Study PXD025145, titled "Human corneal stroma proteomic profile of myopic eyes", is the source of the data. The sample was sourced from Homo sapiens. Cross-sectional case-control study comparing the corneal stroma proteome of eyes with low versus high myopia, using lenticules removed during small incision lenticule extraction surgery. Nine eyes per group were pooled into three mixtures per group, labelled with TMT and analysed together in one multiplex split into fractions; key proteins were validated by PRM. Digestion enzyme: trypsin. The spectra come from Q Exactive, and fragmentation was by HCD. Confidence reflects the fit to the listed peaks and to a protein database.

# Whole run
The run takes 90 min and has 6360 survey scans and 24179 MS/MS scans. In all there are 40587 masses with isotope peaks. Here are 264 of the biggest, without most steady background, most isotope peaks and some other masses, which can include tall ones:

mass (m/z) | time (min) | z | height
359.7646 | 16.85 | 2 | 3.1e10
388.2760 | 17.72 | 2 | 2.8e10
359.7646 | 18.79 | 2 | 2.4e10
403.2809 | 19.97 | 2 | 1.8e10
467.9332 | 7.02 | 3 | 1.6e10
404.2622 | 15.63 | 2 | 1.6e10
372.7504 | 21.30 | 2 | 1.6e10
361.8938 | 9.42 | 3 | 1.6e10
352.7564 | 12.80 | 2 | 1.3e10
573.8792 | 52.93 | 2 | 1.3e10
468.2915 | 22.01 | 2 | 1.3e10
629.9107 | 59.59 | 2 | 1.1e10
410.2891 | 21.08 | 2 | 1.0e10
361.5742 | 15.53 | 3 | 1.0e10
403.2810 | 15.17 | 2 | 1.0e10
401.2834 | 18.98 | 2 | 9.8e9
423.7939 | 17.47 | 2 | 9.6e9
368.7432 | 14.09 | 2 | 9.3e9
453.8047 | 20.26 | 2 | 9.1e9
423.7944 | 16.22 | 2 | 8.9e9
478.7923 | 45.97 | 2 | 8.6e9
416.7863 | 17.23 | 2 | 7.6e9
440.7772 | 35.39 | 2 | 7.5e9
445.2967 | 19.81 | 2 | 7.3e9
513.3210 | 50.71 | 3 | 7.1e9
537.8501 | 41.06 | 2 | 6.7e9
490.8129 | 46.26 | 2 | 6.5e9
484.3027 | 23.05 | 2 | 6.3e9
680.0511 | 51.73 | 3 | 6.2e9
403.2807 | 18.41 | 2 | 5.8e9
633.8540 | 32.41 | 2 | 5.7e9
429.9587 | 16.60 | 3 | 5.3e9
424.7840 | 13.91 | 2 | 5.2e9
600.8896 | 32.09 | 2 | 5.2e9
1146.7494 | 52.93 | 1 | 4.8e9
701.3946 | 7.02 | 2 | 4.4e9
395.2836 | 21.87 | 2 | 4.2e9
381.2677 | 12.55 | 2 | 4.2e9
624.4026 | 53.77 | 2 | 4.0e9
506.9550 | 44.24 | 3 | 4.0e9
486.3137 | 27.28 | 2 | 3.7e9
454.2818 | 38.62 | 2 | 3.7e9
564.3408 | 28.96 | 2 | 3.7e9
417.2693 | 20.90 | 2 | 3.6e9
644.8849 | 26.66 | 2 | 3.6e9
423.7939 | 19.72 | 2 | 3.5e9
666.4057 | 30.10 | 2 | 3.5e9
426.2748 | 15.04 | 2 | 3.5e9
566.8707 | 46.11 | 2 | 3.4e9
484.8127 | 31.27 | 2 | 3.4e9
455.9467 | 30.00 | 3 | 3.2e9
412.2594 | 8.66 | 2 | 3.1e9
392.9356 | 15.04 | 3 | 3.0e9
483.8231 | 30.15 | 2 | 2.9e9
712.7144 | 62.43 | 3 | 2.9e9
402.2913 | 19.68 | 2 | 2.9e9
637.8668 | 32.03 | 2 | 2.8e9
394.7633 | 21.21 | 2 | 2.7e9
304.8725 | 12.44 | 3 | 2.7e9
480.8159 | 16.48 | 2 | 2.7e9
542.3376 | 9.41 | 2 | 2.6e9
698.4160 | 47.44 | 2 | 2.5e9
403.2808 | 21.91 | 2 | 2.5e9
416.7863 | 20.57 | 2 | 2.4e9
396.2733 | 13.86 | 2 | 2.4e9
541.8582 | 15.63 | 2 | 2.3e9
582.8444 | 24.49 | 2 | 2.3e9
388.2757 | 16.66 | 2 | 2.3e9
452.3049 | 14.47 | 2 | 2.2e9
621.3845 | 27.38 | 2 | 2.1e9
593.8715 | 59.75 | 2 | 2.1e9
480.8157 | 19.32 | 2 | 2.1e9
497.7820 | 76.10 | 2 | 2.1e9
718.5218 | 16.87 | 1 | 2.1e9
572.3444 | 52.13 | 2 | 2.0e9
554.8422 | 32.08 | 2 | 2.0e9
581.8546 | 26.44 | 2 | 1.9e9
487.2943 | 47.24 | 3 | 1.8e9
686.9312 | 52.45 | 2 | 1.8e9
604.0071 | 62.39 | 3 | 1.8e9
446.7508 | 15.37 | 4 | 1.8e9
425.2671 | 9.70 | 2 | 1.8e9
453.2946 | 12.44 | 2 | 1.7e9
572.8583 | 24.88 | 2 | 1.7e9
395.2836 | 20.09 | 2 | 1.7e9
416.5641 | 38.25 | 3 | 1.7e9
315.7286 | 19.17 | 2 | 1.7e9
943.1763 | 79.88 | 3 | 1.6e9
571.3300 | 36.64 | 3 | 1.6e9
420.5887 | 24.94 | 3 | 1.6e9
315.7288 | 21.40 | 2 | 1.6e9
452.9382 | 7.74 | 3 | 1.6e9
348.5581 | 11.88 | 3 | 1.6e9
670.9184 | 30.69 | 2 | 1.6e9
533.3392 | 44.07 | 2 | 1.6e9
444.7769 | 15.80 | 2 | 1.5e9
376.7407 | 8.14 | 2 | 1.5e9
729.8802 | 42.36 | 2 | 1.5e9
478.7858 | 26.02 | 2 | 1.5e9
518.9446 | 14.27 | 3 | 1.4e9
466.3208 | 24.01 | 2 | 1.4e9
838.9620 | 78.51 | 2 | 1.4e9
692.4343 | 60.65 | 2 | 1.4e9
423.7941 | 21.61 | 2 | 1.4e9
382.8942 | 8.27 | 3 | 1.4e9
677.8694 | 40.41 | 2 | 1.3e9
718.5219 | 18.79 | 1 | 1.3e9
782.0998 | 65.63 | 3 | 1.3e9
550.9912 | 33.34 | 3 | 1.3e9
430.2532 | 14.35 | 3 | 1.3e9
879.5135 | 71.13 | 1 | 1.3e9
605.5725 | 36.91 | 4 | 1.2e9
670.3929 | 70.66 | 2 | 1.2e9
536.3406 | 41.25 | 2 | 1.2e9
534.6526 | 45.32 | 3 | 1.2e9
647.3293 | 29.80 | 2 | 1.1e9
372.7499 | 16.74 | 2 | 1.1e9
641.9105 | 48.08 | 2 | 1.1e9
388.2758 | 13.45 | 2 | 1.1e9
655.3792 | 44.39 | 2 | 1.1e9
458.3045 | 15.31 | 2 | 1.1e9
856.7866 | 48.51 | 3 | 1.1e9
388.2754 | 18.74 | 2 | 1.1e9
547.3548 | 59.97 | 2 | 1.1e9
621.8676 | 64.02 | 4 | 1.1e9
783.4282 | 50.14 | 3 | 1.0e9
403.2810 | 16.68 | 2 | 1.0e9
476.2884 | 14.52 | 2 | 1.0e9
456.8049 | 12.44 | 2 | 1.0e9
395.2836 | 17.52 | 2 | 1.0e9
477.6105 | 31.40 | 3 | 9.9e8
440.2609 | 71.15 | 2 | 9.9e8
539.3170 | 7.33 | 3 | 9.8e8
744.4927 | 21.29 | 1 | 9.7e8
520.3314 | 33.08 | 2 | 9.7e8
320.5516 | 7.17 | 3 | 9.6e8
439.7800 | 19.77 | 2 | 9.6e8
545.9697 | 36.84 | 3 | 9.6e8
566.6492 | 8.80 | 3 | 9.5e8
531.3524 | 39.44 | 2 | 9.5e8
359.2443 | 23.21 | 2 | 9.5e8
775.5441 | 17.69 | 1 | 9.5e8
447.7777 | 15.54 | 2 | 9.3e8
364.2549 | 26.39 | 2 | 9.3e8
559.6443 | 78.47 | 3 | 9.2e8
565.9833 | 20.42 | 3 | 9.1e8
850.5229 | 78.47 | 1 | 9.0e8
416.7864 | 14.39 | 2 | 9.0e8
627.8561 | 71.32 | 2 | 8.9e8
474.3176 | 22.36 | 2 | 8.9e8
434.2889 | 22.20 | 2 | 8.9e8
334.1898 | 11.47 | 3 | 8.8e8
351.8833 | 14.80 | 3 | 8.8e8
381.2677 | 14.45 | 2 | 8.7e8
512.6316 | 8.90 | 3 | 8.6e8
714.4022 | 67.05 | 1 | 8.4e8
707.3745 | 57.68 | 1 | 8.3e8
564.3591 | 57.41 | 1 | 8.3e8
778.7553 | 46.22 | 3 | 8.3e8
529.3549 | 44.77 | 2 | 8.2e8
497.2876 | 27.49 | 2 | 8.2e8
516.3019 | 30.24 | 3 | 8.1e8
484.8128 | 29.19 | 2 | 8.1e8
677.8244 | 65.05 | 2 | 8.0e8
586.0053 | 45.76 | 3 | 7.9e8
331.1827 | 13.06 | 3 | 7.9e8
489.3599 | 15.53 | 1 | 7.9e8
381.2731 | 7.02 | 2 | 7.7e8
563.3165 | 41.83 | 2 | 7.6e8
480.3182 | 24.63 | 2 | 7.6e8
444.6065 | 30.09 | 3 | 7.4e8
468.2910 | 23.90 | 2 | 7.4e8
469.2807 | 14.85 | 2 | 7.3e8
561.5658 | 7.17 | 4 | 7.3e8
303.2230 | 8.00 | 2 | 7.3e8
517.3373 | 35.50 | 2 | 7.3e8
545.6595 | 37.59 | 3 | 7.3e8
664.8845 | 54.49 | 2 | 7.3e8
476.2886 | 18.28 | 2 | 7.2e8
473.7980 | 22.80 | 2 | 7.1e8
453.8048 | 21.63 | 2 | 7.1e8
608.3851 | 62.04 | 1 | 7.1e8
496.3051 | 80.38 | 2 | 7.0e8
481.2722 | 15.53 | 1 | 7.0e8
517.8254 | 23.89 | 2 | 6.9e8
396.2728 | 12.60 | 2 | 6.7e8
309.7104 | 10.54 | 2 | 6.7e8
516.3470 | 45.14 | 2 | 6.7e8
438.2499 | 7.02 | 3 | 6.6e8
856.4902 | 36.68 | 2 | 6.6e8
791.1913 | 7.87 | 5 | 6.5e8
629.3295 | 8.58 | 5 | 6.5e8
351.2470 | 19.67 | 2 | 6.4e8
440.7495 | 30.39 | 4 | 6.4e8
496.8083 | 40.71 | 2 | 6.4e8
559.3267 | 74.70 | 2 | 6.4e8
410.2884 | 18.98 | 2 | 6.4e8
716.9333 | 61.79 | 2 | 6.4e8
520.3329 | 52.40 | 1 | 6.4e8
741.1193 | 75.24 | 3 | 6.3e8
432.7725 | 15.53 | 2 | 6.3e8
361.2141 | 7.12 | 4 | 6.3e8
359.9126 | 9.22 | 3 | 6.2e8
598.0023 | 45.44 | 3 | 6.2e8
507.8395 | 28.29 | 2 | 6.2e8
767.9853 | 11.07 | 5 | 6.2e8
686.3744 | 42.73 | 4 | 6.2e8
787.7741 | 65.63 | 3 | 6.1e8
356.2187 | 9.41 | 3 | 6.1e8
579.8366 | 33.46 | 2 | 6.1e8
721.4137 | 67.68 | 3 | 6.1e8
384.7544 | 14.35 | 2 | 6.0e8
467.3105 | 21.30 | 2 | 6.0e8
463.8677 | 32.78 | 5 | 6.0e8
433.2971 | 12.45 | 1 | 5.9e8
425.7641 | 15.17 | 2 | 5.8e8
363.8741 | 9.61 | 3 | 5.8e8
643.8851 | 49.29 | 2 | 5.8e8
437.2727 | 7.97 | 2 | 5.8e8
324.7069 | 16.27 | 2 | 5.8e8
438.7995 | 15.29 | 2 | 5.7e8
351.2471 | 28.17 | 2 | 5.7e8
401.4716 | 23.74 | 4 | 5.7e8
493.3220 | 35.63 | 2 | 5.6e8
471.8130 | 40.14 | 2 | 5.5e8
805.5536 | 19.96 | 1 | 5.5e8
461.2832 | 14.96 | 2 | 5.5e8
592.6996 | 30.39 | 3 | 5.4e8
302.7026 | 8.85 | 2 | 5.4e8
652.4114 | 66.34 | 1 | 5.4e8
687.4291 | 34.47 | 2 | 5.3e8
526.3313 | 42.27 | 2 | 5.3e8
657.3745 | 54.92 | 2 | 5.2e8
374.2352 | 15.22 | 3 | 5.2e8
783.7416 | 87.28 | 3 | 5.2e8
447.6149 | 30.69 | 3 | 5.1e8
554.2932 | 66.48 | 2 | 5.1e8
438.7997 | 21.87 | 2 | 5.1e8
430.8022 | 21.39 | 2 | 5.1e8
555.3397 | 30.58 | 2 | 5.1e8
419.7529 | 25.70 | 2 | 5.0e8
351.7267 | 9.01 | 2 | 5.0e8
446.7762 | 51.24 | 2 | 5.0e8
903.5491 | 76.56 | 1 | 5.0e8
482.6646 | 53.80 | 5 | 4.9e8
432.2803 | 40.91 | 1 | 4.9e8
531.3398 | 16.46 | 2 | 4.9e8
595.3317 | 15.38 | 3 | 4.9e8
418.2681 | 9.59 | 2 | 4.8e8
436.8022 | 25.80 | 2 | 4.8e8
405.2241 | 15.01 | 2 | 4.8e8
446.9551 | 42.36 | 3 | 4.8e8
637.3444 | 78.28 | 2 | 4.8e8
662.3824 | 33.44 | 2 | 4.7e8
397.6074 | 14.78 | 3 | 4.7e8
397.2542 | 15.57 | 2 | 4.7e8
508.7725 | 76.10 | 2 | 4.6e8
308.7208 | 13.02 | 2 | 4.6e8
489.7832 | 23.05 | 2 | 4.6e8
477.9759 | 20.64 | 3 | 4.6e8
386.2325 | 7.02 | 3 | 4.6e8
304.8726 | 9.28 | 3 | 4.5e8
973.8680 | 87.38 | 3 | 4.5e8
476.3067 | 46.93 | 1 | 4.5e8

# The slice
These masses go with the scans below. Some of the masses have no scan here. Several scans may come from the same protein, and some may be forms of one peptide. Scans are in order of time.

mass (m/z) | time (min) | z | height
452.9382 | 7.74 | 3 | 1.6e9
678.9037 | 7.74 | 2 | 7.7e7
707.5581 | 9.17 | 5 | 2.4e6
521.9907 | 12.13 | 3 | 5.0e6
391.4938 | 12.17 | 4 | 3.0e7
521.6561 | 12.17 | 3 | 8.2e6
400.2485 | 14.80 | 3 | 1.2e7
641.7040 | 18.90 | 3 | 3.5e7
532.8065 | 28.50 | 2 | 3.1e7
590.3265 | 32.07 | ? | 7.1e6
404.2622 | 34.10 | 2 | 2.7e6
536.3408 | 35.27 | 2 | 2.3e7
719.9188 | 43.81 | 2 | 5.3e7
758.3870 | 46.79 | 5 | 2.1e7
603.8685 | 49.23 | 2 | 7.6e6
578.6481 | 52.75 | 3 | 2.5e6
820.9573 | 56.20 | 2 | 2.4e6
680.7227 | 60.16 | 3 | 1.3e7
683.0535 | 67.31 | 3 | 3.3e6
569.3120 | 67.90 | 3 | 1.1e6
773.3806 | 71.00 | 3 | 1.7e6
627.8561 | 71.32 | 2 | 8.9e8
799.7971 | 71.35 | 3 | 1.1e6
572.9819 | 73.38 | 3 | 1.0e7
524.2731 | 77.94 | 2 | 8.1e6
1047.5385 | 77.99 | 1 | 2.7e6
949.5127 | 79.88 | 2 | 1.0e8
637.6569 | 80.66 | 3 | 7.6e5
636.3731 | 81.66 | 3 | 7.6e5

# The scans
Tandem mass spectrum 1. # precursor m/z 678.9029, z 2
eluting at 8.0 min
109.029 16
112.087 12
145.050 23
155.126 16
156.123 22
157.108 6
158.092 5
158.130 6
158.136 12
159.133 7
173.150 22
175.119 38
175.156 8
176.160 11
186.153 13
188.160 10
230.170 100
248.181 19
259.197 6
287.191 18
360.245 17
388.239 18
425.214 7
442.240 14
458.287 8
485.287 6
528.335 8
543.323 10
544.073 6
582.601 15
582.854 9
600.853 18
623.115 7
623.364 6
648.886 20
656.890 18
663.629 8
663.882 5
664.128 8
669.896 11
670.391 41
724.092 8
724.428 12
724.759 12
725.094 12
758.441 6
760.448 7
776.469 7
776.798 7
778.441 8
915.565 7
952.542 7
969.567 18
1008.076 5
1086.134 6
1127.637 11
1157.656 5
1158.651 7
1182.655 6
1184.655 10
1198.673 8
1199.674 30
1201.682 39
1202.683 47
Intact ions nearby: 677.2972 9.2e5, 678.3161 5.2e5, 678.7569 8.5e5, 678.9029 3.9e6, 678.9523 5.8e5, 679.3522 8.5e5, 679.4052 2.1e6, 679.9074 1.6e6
Suggested sequence: (tmt)-GTPGEK(tmt)GPR
Estimated probability: 95%
Interpreted peaks:
Imm-R-NH3 112.087
y1-H2O 157.108
y1-NH3 158.092
y1 175.119
tag ion 230.170
a1 259.197
b1 287.191
a2 360.245
b2 388.239
b3 485.287
b7++ 543.323
precursor-H2O++ 669.896
precursor-NH3++ 670.391
y7-NH3 952.542
y7 969.567

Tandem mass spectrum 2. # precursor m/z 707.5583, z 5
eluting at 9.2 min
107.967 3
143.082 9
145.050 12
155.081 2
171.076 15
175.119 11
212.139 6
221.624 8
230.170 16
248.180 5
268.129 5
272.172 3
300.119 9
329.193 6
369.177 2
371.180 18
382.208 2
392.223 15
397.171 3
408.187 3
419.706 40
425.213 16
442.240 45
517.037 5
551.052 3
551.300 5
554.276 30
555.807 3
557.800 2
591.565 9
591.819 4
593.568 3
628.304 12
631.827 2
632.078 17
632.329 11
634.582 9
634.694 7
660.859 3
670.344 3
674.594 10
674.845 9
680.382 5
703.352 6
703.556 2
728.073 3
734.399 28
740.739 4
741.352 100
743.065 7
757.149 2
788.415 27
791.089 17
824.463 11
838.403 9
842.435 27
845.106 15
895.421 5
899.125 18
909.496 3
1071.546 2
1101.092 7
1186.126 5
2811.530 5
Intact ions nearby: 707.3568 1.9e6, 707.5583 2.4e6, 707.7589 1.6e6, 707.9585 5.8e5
Suggested sequence: (tmt)-GEK(tmt)GERGFP(ox)GLEGHP(ox)GLP(ox)GFP(ox)GPEGP(ox)P(ox)GPR
Estimated probability: 20%
Other possibilities: (tmt)-GEK(tmt)GERGFP(ox)GLEGHP(ox)GLP(ox)GFP(ox)GP(ox)EGPP(ox)GPR, probability 10%; anything else, probability 70%
Interpreted peaks, assuming the first:
y1 175.119
y4++ 221.624
tag ion 230.170
internal P(ox)GP 268.129
y2 272.172
internal EGP(ox) 300.119
y3 329.193
y7++ 371.180
internal P(ox)GPE 397.171
y8++ 419.706
y4-NH3 425.213
y4 442.240
y7 741.352
y8 838.403
y9 895.421

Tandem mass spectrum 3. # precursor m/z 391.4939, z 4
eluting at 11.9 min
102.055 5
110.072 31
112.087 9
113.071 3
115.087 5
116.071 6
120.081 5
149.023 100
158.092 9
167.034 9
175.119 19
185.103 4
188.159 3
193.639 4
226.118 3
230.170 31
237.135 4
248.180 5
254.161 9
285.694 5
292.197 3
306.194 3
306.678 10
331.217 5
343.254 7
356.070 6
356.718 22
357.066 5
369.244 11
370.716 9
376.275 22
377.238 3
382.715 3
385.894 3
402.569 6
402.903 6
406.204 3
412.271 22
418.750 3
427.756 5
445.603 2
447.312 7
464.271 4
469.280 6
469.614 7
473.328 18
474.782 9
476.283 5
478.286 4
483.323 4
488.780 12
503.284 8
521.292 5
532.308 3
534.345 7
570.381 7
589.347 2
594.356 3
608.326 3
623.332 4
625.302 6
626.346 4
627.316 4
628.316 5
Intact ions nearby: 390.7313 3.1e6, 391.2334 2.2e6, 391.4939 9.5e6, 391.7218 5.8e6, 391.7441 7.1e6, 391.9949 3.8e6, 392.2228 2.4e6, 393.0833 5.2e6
Suggested sequence: (tmt)-RPQEPRPPK(tmt)
Estimated probability: 99%
Interpreted peaks:
Imm-E 102.055
Imm-R-NH3 112.087
b1++ 193.639
tag ion 230.170
y3++ 285.694
b3++ 306.194
b4++ 370.716
y1 376.275
y5++ 412.271
y2 473.328
b2 483.323
b6-NH3++ 488.780
y7-NH3++ 532.308
y3 570.381
y8++ 589.347

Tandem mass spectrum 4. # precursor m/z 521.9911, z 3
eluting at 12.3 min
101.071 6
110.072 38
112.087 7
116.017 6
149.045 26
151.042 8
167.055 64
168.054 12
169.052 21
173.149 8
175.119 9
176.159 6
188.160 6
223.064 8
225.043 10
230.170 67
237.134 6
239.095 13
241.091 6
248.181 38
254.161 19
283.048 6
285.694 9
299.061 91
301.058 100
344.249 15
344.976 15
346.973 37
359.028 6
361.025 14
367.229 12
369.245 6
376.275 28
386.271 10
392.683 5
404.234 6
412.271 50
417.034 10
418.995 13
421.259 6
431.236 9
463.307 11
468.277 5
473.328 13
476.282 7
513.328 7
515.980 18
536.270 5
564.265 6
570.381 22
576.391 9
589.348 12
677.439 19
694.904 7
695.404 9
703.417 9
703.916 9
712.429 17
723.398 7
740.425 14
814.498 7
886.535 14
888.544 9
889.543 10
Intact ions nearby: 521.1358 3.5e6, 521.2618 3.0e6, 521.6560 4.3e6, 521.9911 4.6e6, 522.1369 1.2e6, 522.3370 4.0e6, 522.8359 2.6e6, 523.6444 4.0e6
Suggested sequence: (tmt)-RPQEPRPPK(tmt) isolated at M+1
Estimated probability: 98%
Interpreted peaks:
Imm-Q 101.071
Imm-R-NH3 112.087
tag ion 230.170
y3++ 285.694
y1 376.275
b1 386.271
y5++ 412.271
y6-NH3++ 468.277
y2 473.328
precursor-NH3+++ 515.980
y3 570.381
y8++ 589.348
a4 712.429
b4-NH3 723.398
b4 740.425

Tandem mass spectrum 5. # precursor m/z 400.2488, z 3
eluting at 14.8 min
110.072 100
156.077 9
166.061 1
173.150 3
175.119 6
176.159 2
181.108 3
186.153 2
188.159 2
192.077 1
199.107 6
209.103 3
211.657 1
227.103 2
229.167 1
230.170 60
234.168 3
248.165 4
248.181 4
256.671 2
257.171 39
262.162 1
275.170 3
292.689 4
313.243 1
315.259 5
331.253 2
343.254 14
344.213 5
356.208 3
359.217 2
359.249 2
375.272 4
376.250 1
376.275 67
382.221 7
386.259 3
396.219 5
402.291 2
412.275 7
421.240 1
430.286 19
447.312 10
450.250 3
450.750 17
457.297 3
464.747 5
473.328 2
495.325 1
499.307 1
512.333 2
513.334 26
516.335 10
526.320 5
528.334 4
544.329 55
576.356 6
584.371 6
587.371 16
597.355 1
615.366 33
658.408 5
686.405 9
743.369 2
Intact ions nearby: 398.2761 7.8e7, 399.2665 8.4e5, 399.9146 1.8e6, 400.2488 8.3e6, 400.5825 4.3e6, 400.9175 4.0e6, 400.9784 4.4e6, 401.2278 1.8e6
Suggested sequence: (tmt)-LSNAAHK(tmt)
Estimated probability: 95%
Interpreted peaks:
Imm-H 110.072
internal AH-CO 181.108
internal AH 209.103
tag ion 230.170
y2++ 257.171
y3++ 292.689
a1 315.259
b1 343.254
y1-NH3 359.249
y1 376.275
a2 402.291
b2-H2O 412.275
b2 430.286
y2-H2O 495.325
y2 513.334
a3 516.335
b3-H2O 526.320
b3 544.329
y3 584.371
a4 587.371
b4-H2O 597.355
b4 615.366
a5 658.408
b5 686.405

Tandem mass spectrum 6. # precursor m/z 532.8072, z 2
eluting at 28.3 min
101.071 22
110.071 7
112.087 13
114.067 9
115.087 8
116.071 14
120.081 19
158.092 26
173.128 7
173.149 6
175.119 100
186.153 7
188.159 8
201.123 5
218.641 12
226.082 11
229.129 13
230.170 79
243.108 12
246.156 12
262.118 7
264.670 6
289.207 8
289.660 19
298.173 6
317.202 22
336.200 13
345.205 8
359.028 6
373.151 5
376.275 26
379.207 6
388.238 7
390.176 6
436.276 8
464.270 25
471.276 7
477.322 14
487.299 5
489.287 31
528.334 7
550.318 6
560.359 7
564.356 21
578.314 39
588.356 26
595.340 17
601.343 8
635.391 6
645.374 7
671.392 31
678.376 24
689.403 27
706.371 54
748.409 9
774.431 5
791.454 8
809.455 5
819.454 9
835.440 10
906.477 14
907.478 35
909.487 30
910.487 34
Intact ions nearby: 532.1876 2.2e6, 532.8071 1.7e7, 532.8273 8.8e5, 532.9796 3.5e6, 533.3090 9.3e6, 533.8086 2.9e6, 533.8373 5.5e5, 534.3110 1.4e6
Suggested sequence: (tmt)-SFNQIAR
Estimated probability: 99%
Interpreted peaks:
Imm-Q 101.071
Imm-R-NH3 112.087
Imm-F 120.081
y1-NH3 158.092
y1 175.119
y2-NH3 229.129
tag ion 230.170
y2 246.156
a1 289.207
b1 317.202
internal FNQ 390.176
a2 436.276
b2 464.270
y4 487.299
a3 550.318
b3 578.314
y5 601.343
a4 678.376
b4 706.371
y6 748.409
b5 819.454

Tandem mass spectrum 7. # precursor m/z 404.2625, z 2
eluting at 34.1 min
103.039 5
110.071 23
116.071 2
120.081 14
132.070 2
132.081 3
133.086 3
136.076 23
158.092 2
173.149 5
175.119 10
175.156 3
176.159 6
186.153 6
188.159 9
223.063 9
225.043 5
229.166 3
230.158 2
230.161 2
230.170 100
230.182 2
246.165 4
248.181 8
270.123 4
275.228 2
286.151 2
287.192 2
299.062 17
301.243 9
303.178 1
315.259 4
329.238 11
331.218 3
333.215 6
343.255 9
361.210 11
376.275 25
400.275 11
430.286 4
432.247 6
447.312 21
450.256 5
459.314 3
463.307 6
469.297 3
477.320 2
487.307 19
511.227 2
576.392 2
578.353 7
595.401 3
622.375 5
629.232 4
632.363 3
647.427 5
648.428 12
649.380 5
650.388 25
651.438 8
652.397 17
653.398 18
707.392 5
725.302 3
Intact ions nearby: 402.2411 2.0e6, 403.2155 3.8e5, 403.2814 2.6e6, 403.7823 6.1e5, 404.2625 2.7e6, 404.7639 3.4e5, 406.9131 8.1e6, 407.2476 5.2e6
Suggested sequence: no peptide assigned

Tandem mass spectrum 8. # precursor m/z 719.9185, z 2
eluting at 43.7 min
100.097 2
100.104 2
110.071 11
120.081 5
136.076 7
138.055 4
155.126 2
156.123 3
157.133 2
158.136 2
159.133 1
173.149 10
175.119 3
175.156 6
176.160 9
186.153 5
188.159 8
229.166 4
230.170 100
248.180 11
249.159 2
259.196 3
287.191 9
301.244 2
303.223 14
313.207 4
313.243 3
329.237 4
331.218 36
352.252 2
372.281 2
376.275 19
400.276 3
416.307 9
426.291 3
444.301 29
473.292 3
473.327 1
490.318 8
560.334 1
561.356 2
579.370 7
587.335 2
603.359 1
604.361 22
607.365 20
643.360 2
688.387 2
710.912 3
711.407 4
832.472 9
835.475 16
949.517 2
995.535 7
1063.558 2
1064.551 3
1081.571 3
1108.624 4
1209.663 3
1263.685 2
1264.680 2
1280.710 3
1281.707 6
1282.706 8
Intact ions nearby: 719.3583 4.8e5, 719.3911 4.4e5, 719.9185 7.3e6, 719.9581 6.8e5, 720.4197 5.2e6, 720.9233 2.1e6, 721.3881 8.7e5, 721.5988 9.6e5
Suggested sequence: (tmt)-TLYLDNNK(tmt)
Estimated probability: 99%
Interpreted peaks:
Imm-Y 136.076
tag ion 230.170
a1 303.223
b1 331.218
y1 376.275
a2 416.307
b2-H2O 426.291
b2 444.301
y2-NH3 473.292
y2 490.318
a3 579.370
y3-NH3 587.335
y3 604.361
b3 607.365
precursor-H2O++ 710.912
precursor-NH3++ 711.407
y5 832.472
b5 835.475
b6 949.517
y6 995.535
b7 1063.558
y7 1108.624

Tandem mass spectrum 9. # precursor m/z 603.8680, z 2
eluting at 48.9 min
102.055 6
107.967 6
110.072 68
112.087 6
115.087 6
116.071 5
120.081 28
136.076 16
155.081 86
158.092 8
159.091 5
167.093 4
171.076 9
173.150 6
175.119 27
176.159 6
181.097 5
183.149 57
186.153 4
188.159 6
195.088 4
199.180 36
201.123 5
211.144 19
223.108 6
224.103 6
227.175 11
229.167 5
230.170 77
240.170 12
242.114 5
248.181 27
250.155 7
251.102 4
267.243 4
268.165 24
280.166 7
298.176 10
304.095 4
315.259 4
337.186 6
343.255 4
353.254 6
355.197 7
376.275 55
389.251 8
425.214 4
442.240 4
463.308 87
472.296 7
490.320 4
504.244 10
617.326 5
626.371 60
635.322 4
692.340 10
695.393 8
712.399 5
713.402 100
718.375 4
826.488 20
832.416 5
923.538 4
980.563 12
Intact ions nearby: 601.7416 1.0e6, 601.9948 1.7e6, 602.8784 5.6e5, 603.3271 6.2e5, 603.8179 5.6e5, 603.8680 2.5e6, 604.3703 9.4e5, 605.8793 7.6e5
Suggested sequence: ILGPLSYSK(tmt)
Estimated probability: 99%
Interpreted peaks:
Imm-Y 136.076
a2 199.180
b2 227.175
tag ion 230.170
internal LGP 268.165
internal PLS-H2O 280.166
internal PLS 298.176
internal GPLS 355.197
y1 376.275
y2 463.308
y3 626.371
y4-H2O 695.393
y4 713.402
y5 826.488
y6 923.538
y7 980.563

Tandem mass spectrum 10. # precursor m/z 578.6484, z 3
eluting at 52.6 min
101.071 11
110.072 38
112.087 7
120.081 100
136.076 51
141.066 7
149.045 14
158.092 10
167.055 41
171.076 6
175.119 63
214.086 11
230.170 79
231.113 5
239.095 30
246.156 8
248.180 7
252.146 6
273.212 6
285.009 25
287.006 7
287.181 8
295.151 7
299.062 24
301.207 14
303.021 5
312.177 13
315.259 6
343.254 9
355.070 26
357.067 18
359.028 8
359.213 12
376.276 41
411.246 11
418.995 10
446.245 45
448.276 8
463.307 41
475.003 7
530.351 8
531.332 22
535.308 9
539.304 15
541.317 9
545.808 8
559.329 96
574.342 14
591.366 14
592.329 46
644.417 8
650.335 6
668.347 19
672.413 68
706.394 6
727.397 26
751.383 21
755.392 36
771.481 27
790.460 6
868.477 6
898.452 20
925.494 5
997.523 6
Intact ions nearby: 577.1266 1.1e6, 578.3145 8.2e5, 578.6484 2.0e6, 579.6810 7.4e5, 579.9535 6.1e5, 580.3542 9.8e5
Suggested sequence: (tmt)-ESLIVFM(ox)EQVHR isolated at M+1
Estimated probability: 99%
Interpreted peaks:
Imm-Q 101.071
Imm-H 110.072
Imm-R-NH3 112.087
Imm-F 120.081
y1-NH3 158.092
y1 175.119
tag ion 230.170
y2-NH3 295.151
y2 312.177
b1 359.213
y3 411.246
b2 446.245
a3 531.332
y4 539.304
b3-H2O 541.317
b3 559.329
a4 644.417
y5-H2O 650.335
y5 668.347
b4 672.413
y6-CH4SO 751.383
b5 771.481
y7-CH4SO 898.452
y8-CH4SO 997.523

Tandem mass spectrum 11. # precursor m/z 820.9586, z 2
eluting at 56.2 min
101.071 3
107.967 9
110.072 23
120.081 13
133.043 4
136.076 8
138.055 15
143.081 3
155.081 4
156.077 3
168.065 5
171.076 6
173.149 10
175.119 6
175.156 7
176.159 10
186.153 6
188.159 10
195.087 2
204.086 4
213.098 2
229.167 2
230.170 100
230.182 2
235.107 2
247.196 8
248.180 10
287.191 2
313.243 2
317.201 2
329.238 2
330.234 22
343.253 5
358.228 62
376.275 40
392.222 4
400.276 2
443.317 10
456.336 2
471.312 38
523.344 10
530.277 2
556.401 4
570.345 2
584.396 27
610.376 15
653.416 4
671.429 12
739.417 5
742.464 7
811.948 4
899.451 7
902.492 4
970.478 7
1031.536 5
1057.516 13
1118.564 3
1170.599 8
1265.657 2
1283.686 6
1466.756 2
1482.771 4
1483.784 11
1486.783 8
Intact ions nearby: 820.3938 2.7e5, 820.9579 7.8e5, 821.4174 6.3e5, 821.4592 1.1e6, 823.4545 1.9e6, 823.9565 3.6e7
Suggested sequence: (tmt)-QLLSAC(cam)ESFK(tmt)
Estimated probability: 99%
Interpreted peaks:
Imm-Q 101.071
Imm-F 120.081
Imm-C(cam) 133.043
tag ion 230.170
internal SF 235.107
a1 330.234
b1 358.228
y1 376.275
a2 443.317
b2 471.312
y2 523.344
a3 556.401
b3 584.396
y3 610.376
b4-H2O 653.416
b4 671.429
y4 739.417
b5 742.464
precursor-H2O++ 811.948
y5 899.451
b6 902.492
y6 970.478
b7 1031.536
y7 1057.516
b8 1118.564
y8 1170.599
y9 1283.686

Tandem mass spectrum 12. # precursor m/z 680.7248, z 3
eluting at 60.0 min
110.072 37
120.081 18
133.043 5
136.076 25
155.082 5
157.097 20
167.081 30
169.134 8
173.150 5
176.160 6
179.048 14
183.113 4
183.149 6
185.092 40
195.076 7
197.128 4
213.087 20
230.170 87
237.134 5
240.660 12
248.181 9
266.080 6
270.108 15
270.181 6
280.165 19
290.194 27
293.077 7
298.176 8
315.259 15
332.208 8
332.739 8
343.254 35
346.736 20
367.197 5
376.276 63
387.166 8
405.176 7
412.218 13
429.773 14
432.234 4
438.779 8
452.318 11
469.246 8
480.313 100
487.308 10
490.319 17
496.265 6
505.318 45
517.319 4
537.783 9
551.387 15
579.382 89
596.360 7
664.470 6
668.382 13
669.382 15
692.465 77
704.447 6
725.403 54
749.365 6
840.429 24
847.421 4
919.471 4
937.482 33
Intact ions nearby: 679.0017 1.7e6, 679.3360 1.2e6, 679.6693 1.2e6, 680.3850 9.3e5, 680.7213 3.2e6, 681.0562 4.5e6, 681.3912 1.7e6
Suggested sequence: (tmt)-IHVLPSLNPDGYEK(tmt)
Estimated probability: 99%
Interpreted peaks:
Imm-H 110.072
Imm-Y 136.076
internal PS-CO 157.097
internal PS-H2O 167.081
internal PS 185.092
internal PD 213.087
tag ion 230.170
internal HV 237.134
b2++ 240.660
internal PDG 270.108
internal LPS-H2O 280.165
b3++ 290.194
internal LPS 298.176
a1 315.259
b1 343.254
b4++ 346.736
y1 376.276
internal PSLN 412.218
b6-H2O++ 429.773
b6++ 438.779
a2 452.318
y6++ 469.246
b2 480.313
y2-H2O 487.308
y2 505.318
a3 551.387
b3 579.382
a4 664.470
y3 668.382
b4 692.465
y4 725.403
y5 840.429
y6-H2O 919.471
y6 937.482

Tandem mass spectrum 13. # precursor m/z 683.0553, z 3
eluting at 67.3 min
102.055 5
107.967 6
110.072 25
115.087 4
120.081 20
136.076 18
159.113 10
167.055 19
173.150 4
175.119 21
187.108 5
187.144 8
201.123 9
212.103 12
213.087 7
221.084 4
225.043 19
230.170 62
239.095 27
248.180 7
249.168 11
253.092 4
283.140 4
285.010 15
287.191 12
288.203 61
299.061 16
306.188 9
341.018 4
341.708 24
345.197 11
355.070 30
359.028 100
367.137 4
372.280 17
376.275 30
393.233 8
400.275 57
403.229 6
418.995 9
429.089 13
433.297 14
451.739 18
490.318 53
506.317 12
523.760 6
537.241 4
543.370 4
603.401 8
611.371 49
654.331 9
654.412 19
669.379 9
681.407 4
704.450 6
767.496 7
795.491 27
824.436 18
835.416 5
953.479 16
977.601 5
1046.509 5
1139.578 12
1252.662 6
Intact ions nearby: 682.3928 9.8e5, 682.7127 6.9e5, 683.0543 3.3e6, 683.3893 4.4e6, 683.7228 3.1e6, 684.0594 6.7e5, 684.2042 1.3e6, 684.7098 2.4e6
Suggested sequence: (tmt)-GIPNAIISVEGINHDIR
Estimated probability: 99%
Interpreted peaks:
Imm-E 102.055
Imm-H 110.072
y1 175.119
tag ion 230.170
internal PNA 283.140
b1 287.191
y2 288.203
internal NHD 367.137
a2 372.280
b2 400.275
y3 403.229
b4 611.371
y5 654.331
a6 767.496
b6 795.491
y7 824.436
y8 953.479
b8-H2O 977.601
y10 1139.578
y11 1252.662

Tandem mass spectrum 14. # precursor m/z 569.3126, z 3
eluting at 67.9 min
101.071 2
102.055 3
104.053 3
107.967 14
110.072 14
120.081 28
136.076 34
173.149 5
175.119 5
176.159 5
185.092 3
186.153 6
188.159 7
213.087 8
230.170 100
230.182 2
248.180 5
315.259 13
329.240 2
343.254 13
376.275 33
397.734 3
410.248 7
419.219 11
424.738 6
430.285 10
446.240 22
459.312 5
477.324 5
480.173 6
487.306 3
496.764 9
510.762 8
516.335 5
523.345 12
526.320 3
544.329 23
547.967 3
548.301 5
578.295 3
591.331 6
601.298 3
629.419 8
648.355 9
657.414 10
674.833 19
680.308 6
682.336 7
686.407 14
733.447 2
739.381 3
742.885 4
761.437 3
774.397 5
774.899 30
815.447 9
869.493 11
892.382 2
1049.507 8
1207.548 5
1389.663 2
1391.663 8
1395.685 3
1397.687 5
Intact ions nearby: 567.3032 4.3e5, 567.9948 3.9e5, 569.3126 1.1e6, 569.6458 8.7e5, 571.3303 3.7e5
Suggested sequence: (tmt)-ISNIPDEYFK(tmt) and a sodium ion in place of a proton (+21.982 Da), position not fixed by the fragments
Estimated probability: 90%
Interpreted peaks:
Imm-E 102.055
Imm-F 120.081
Imm-Y 136.076
tag ion 230.170
a1 315.259
b1 343.254
y1 376.275
b2 430.285
a3 516.335
y2 523.345
b3-H2O 526.320
b3 544.329
a4 629.419
b4 657.414
y9++ 682.336
y3 686.407
y4 815.447
y6 1049.507

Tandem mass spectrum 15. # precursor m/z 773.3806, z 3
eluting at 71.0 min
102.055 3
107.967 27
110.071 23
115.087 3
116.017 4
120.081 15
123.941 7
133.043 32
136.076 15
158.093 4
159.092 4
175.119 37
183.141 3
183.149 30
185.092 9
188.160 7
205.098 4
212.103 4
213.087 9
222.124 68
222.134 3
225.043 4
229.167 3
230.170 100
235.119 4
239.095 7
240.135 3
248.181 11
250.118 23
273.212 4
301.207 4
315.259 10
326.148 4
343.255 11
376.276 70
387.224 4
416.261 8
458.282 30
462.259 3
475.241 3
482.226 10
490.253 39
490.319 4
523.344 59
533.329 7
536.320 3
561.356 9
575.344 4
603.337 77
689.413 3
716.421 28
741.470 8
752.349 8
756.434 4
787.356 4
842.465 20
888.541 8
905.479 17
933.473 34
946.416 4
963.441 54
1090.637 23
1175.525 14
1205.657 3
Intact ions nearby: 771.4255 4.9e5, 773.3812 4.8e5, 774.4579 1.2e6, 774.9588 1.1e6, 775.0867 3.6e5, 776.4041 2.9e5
Suggested sequence: (tmt)-MEILGC(cam)PLPDPNNYYHR
Estimated probability: 99%
Interpreted peaks:
Imm-E 102.055
Imm-H 110.071
Imm-C(cam) 133.043
Imm-Y 136.076
y1-NH3 158.093
y1 175.119
tag ion 230.170
internal PNN 326.148
a2 462.259
y3 475.241
y7++ 482.226
b2 490.253
a3 575.344
b3 603.337
b4 716.421
y5 752.349
a6 905.479
b6 933.473
y7-NH3 946.416
y7 963.441
y9 1175.525

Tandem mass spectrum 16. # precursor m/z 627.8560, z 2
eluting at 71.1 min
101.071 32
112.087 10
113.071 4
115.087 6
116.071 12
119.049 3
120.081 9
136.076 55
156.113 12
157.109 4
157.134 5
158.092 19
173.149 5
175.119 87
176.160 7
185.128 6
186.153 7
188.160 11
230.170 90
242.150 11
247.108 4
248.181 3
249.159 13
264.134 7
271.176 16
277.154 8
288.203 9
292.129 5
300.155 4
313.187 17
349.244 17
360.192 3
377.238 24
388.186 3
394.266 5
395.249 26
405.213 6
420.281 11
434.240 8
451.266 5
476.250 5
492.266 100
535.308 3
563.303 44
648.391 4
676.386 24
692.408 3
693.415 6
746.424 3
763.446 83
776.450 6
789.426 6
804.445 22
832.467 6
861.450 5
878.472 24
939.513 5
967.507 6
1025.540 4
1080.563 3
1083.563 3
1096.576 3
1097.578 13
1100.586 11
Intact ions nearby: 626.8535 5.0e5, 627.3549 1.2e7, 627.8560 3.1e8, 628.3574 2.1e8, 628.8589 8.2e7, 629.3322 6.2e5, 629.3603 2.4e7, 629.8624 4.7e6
Suggested sequence: (tmt)-FN(deam)ALQYLR
Estimated probability: 99%
Interpreted peaks:
Imm-Q 101.071
Imm-R-NH3 112.087
Imm-F 120.081
Imm-Y 136.076
y1-H2O 157.109
internal AL-CO 157.134
y1-NH3 158.092
y1 175.119
internal AL 185.128
tag ion 230.170
internal LQ 242.150
internal YL-CO 249.159
internal QY-CO 264.134
y2-NH3 271.176
internal YL 277.154
y2 288.203
internal QY 292.129
internal N(deam)AL 300.155
internal ALQ 313.187
a1 349.244
b1 377.238
internal LQY 405.213
y3-NH3 434.240
y3 451.266
internal ALQY 476.250
b2 492.266
a3 535.308
b3 563.303
a4 648.391
b4 676.386
y5 692.408
y6-NH3 746.424
y6 763.446
a5 776.450
b5 804.445
y7-NH3 861.450
y7 878.472
a6 939.513
b6 967.507

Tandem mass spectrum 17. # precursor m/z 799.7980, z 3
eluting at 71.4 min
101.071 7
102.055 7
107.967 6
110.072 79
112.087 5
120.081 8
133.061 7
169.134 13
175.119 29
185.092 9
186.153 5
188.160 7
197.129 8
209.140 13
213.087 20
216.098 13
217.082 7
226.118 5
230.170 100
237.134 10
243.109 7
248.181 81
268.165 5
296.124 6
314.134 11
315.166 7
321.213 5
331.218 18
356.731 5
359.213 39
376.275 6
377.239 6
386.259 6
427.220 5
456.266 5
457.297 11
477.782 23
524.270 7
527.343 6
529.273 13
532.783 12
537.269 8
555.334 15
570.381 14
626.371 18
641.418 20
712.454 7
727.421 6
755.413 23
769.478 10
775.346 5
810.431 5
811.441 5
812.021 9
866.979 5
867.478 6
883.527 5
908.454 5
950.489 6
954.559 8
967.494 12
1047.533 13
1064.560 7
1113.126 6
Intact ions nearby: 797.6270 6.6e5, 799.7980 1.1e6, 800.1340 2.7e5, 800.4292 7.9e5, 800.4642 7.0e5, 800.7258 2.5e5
Suggested sequence: unidentified

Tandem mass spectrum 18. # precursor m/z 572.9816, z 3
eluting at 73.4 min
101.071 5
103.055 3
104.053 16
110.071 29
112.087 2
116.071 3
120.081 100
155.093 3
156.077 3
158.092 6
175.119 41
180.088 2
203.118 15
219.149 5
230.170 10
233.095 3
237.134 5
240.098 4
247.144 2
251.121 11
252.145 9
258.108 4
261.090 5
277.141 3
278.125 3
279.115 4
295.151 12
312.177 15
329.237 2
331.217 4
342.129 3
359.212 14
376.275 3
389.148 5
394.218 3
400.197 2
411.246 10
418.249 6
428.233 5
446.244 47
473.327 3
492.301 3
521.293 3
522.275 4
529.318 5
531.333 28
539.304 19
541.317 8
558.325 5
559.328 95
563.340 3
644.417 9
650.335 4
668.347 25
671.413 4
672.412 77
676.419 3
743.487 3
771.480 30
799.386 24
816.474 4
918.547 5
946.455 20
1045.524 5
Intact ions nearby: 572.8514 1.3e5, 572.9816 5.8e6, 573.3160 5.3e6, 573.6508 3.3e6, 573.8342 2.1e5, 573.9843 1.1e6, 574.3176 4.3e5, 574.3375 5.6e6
Suggested sequence: (tmt)-ESLIVFMEQVHR
Estimated probability: 99%
Interpreted peaks:
Imm-Q 101.071
Imm-M 104.053
Imm-H 110.071
Imm-R-NH3 112.087
Imm-F 120.081
y1-NH3 158.092
y1 175.119
internal VF-CO 219.149
tag ion 230.170
internal ME-CO 233.095
internal VH 237.134
internal EQ-H2O 240.098
internal VF 247.144
internal FM-CO 251.121
internal EQ 258.108
internal ME 261.090
internal FM 279.115
y2-NH3 295.151
y2 312.177
a1 331.217
b1 359.212
internal MEQ 389.148
y3-NH3 394.218
y6++ 400.197
y3 411.246
a2 418.249
b2-H2O 428.233
b2 446.244
y4-H2O 521.293
y4-NH3 522.275
a3 531.333
y4 539.304
b3-H2O 541.317
b3 559.328
a4 644.417
y5-H2O 650.335
y5 668.347
b4 672.412
a5 743.487
b5 771.480
y6 799.386
b6 918.547
y7 946.455
y8 1045.524

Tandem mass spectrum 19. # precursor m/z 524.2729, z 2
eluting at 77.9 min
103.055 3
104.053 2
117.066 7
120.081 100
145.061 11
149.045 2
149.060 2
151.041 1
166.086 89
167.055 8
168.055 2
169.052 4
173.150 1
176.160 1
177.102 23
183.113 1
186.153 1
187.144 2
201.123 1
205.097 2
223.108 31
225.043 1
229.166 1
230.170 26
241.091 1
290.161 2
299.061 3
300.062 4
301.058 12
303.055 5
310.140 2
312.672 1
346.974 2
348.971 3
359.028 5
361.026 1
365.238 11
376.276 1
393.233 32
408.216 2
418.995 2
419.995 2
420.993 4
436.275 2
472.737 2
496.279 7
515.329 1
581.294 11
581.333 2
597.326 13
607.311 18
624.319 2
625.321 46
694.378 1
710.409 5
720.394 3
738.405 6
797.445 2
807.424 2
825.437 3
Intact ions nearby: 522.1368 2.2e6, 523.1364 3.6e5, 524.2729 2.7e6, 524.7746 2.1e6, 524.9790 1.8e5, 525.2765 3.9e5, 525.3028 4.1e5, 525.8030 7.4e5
Suggested sequence: (tmt)-YMTISGF
Estimated probability: 95%
Interpreted peaks:
Imm-M 104.053
internal SG-CO 117.066
Imm-F 120.081
internal SG 145.061
y1 166.086
internal IS-H2O 183.113
internal IS 201.123
y2-H2O 205.097
y2 223.108
tag ion 230.170
y3 310.140
a1 365.238
b1 393.233
a2 496.279
a3 597.326
b3-H2O 607.311
b3 625.321
a4 710.409
b4-H2O 720.394
b4 738.405
a5 797.445
b5-H2O 807.424
b5 825.437

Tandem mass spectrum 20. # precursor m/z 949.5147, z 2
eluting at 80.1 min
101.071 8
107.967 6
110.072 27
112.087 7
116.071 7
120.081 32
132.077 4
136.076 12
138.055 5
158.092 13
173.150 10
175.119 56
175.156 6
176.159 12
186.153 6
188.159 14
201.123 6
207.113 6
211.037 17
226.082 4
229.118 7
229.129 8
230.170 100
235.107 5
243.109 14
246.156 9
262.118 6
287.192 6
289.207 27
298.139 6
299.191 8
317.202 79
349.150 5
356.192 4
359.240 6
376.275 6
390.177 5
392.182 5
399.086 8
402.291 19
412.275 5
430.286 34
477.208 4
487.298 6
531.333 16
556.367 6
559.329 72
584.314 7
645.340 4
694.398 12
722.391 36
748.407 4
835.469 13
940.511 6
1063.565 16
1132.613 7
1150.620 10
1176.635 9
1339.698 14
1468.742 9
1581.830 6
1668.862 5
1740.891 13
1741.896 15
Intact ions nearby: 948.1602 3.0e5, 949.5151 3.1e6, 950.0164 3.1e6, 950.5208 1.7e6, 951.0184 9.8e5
Against scan 6, the neutral mass is about 833.41 Da heavier. Shared peaks include that scan's b1, y1, y2, y4 and y6.
Suggested sequence: (tmt)-SLEYLDLSFNQIAR
Estimated probability: 99%
Interpreted peaks:
Imm-Q 101.071
Imm-R-NH3 112.087
Imm-F 120.081
Imm-Y 136.076
y1-NH3 158.092
y1 175.119
internal LS 201.123
internal SF-CO 207.113
internal LD 229.118
y2-NH3 229.129
tag ion 230.170
internal SF 235.107
internal NQ 243.109
y2 246.156
internal FN 262.118
a1 289.207
b1 317.202
internal SFN 349.150
internal NQI 356.192
y3 359.240
internal FNQ 390.177
internal YLD 392.182
a2 402.291
b2-H2O 412.275
b2 430.286
internal SFNQ 477.208
y4 487.298
a3 531.333
b3 559.329
y5-NH3 584.314
a4 694.398
b4 722.391
y6 748.407
b5 835.469
precursor-H2O++ 940.511
b8-H2O 1132.613
b8 1150.620
y10 1176.635
y11 1339.698
y12 1468.742
y13 1581.830

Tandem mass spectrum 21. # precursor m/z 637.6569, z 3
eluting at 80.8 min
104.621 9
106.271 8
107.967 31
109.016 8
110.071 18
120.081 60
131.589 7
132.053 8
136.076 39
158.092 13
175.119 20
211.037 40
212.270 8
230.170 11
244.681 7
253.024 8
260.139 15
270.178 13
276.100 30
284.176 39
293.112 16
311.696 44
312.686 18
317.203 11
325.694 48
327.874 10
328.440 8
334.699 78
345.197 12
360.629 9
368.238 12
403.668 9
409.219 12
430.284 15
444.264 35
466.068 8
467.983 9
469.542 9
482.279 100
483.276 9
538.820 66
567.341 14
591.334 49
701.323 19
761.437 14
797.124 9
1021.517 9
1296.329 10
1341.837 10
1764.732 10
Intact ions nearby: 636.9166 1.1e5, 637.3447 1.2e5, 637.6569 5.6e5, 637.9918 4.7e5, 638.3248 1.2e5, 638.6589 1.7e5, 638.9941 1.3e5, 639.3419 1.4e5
Suggested sequence: not identified

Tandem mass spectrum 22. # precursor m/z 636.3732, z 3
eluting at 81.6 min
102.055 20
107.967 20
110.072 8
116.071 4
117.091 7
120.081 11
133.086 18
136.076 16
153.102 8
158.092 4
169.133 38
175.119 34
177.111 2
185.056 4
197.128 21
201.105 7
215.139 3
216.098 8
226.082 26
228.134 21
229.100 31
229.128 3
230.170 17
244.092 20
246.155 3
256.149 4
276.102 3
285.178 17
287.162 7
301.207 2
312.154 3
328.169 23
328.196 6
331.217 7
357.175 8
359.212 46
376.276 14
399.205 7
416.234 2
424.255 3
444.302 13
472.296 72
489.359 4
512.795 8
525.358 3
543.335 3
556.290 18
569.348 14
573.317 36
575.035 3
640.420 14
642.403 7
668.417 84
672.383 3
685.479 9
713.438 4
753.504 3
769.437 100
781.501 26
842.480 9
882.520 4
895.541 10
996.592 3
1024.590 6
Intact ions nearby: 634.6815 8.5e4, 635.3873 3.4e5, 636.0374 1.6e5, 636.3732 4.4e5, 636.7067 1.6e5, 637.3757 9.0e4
Suggested sequence: (tmt)-EIPVLNELPVPMVAR isolated at M+1
Estimated probability: 99%
Interpreted peaks:
Imm-E 102.055
y1-NH3 158.092
internal PV-CO 169.133
y1 175.119
internal PV 197.128
internal PM-CO 201.105
internal NE-CO 216.098
internal NE-H2O 226.082
internal LN 228.134
internal PM 229.100
y2-NH3 229.128
tag ion 230.170
internal NE 244.092
y2 246.155
y5++ 287.162
internal VPM 328.169
y3-NH3 328.196
a1 331.217
internal LNE 357.175
b1 359.212
internal PMVA 399.205
internal PVLN 424.255
a2 444.302
b2 472.296
y5-NH3 556.290
b3 569.348
y5 573.317
a4 640.420
b4 668.417
y6 672.383
a5 753.504
y7 769.437
b5 781.501
y8 882.520
b6 895.541
a7 996.592
b7 1024.590

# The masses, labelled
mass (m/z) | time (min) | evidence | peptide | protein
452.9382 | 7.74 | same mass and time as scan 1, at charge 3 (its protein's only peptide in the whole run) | (tmt)-GTPGEK(tmt)GPR | COL16A1 (rests on one peptide)
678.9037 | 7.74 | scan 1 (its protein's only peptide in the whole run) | (tmt)-GTPGEK(tmt)GPR | COL16A1 (rests on one peptide)
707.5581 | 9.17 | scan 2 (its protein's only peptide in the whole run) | (tmt)-GEK(tmt)GERGFP(ox)GLEGHP(ox)GLP(ox)GFP(ox)GPEGP(ox)P(ox)GPR (only a guess) | COL4A5, if the peptide is right (rests on one peptide)
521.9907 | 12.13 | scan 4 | (tmt)-RPQEPRPPK(tmt) isolated at M+1 | CPXM2
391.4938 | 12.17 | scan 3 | (tmt)-RPQEPRPPK(tmt) | CPXM2
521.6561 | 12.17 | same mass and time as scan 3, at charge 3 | (tmt)-RPQEPRPPK(tmt) | CPXM2
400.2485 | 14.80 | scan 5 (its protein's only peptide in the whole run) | (tmt)-LSNAAHK(tmt) | SERPINA7 (rests on one peptide)
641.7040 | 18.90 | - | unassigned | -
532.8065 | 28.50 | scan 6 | (tmt)-SFNQIAR | LUM
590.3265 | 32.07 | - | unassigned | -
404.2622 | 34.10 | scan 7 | unassigned | -
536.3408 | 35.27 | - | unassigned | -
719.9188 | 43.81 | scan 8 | (tmt)-TLYLDNNK(tmt) | LUM
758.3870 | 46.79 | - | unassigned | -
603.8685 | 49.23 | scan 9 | ILGPLSYSK(tmt) | LUM
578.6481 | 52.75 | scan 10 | (tmt)-ESLIVFM(ox)EQVHR isolated at M+1 | CPXM2
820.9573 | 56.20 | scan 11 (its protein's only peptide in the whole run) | (tmt)-QLLSAC(cam)ESFK(tmt) | NNMT (rests on one peptide)
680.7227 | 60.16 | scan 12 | (tmt)-IHVLPSLNPDGYEK(tmt) | CPXM2
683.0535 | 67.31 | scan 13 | (tmt)-GIPNAIISVEGINHDIR | CPXM2
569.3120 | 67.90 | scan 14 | (tmt)-ISNIPDEYFK(tmt) and a sodium ion in place of a proton (+21.982 Da), position not fixed by the fragments | LUM
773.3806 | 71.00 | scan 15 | (tmt)-MEILGC(cam)PLPDPNNYYHR | CPXM2
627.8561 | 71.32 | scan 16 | (tmt)-FN(deam)ALQYLR | LUM
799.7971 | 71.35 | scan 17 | unassigned | -
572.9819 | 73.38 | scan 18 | (tmt)-ESLIVFMEQVHR | CPXM2
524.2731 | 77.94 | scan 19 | (tmt)-YMTISGF | ANXA5
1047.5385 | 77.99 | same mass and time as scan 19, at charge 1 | (tmt)-YMTISGF | ANXA5
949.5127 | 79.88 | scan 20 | (tmt)-SLEYLDLSFNQIAR | LUM
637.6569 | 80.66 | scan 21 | unassigned | -
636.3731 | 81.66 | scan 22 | (tmt)-EIPVLNELPVPMVAR isolated at M+1 | CPXM2

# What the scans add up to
- Scans 3, 4, 10, 12, 13, 15, 18 and 22: 6 peptides of Inactive carboxypeptidase-like protein X2 (CPXM2, Q8N436). These scans cover residues 72-80, 255-269, 288-304, 416-429, 631-642 and 655-671 of its 756 residues.
- Scans 6, 8, 9, 14, 16 and 20: 6 peptides of Lumican (LUM, P51884). These scans cover residues 185-198, 209-226, 228-235 and 297-305 of its 338 residues.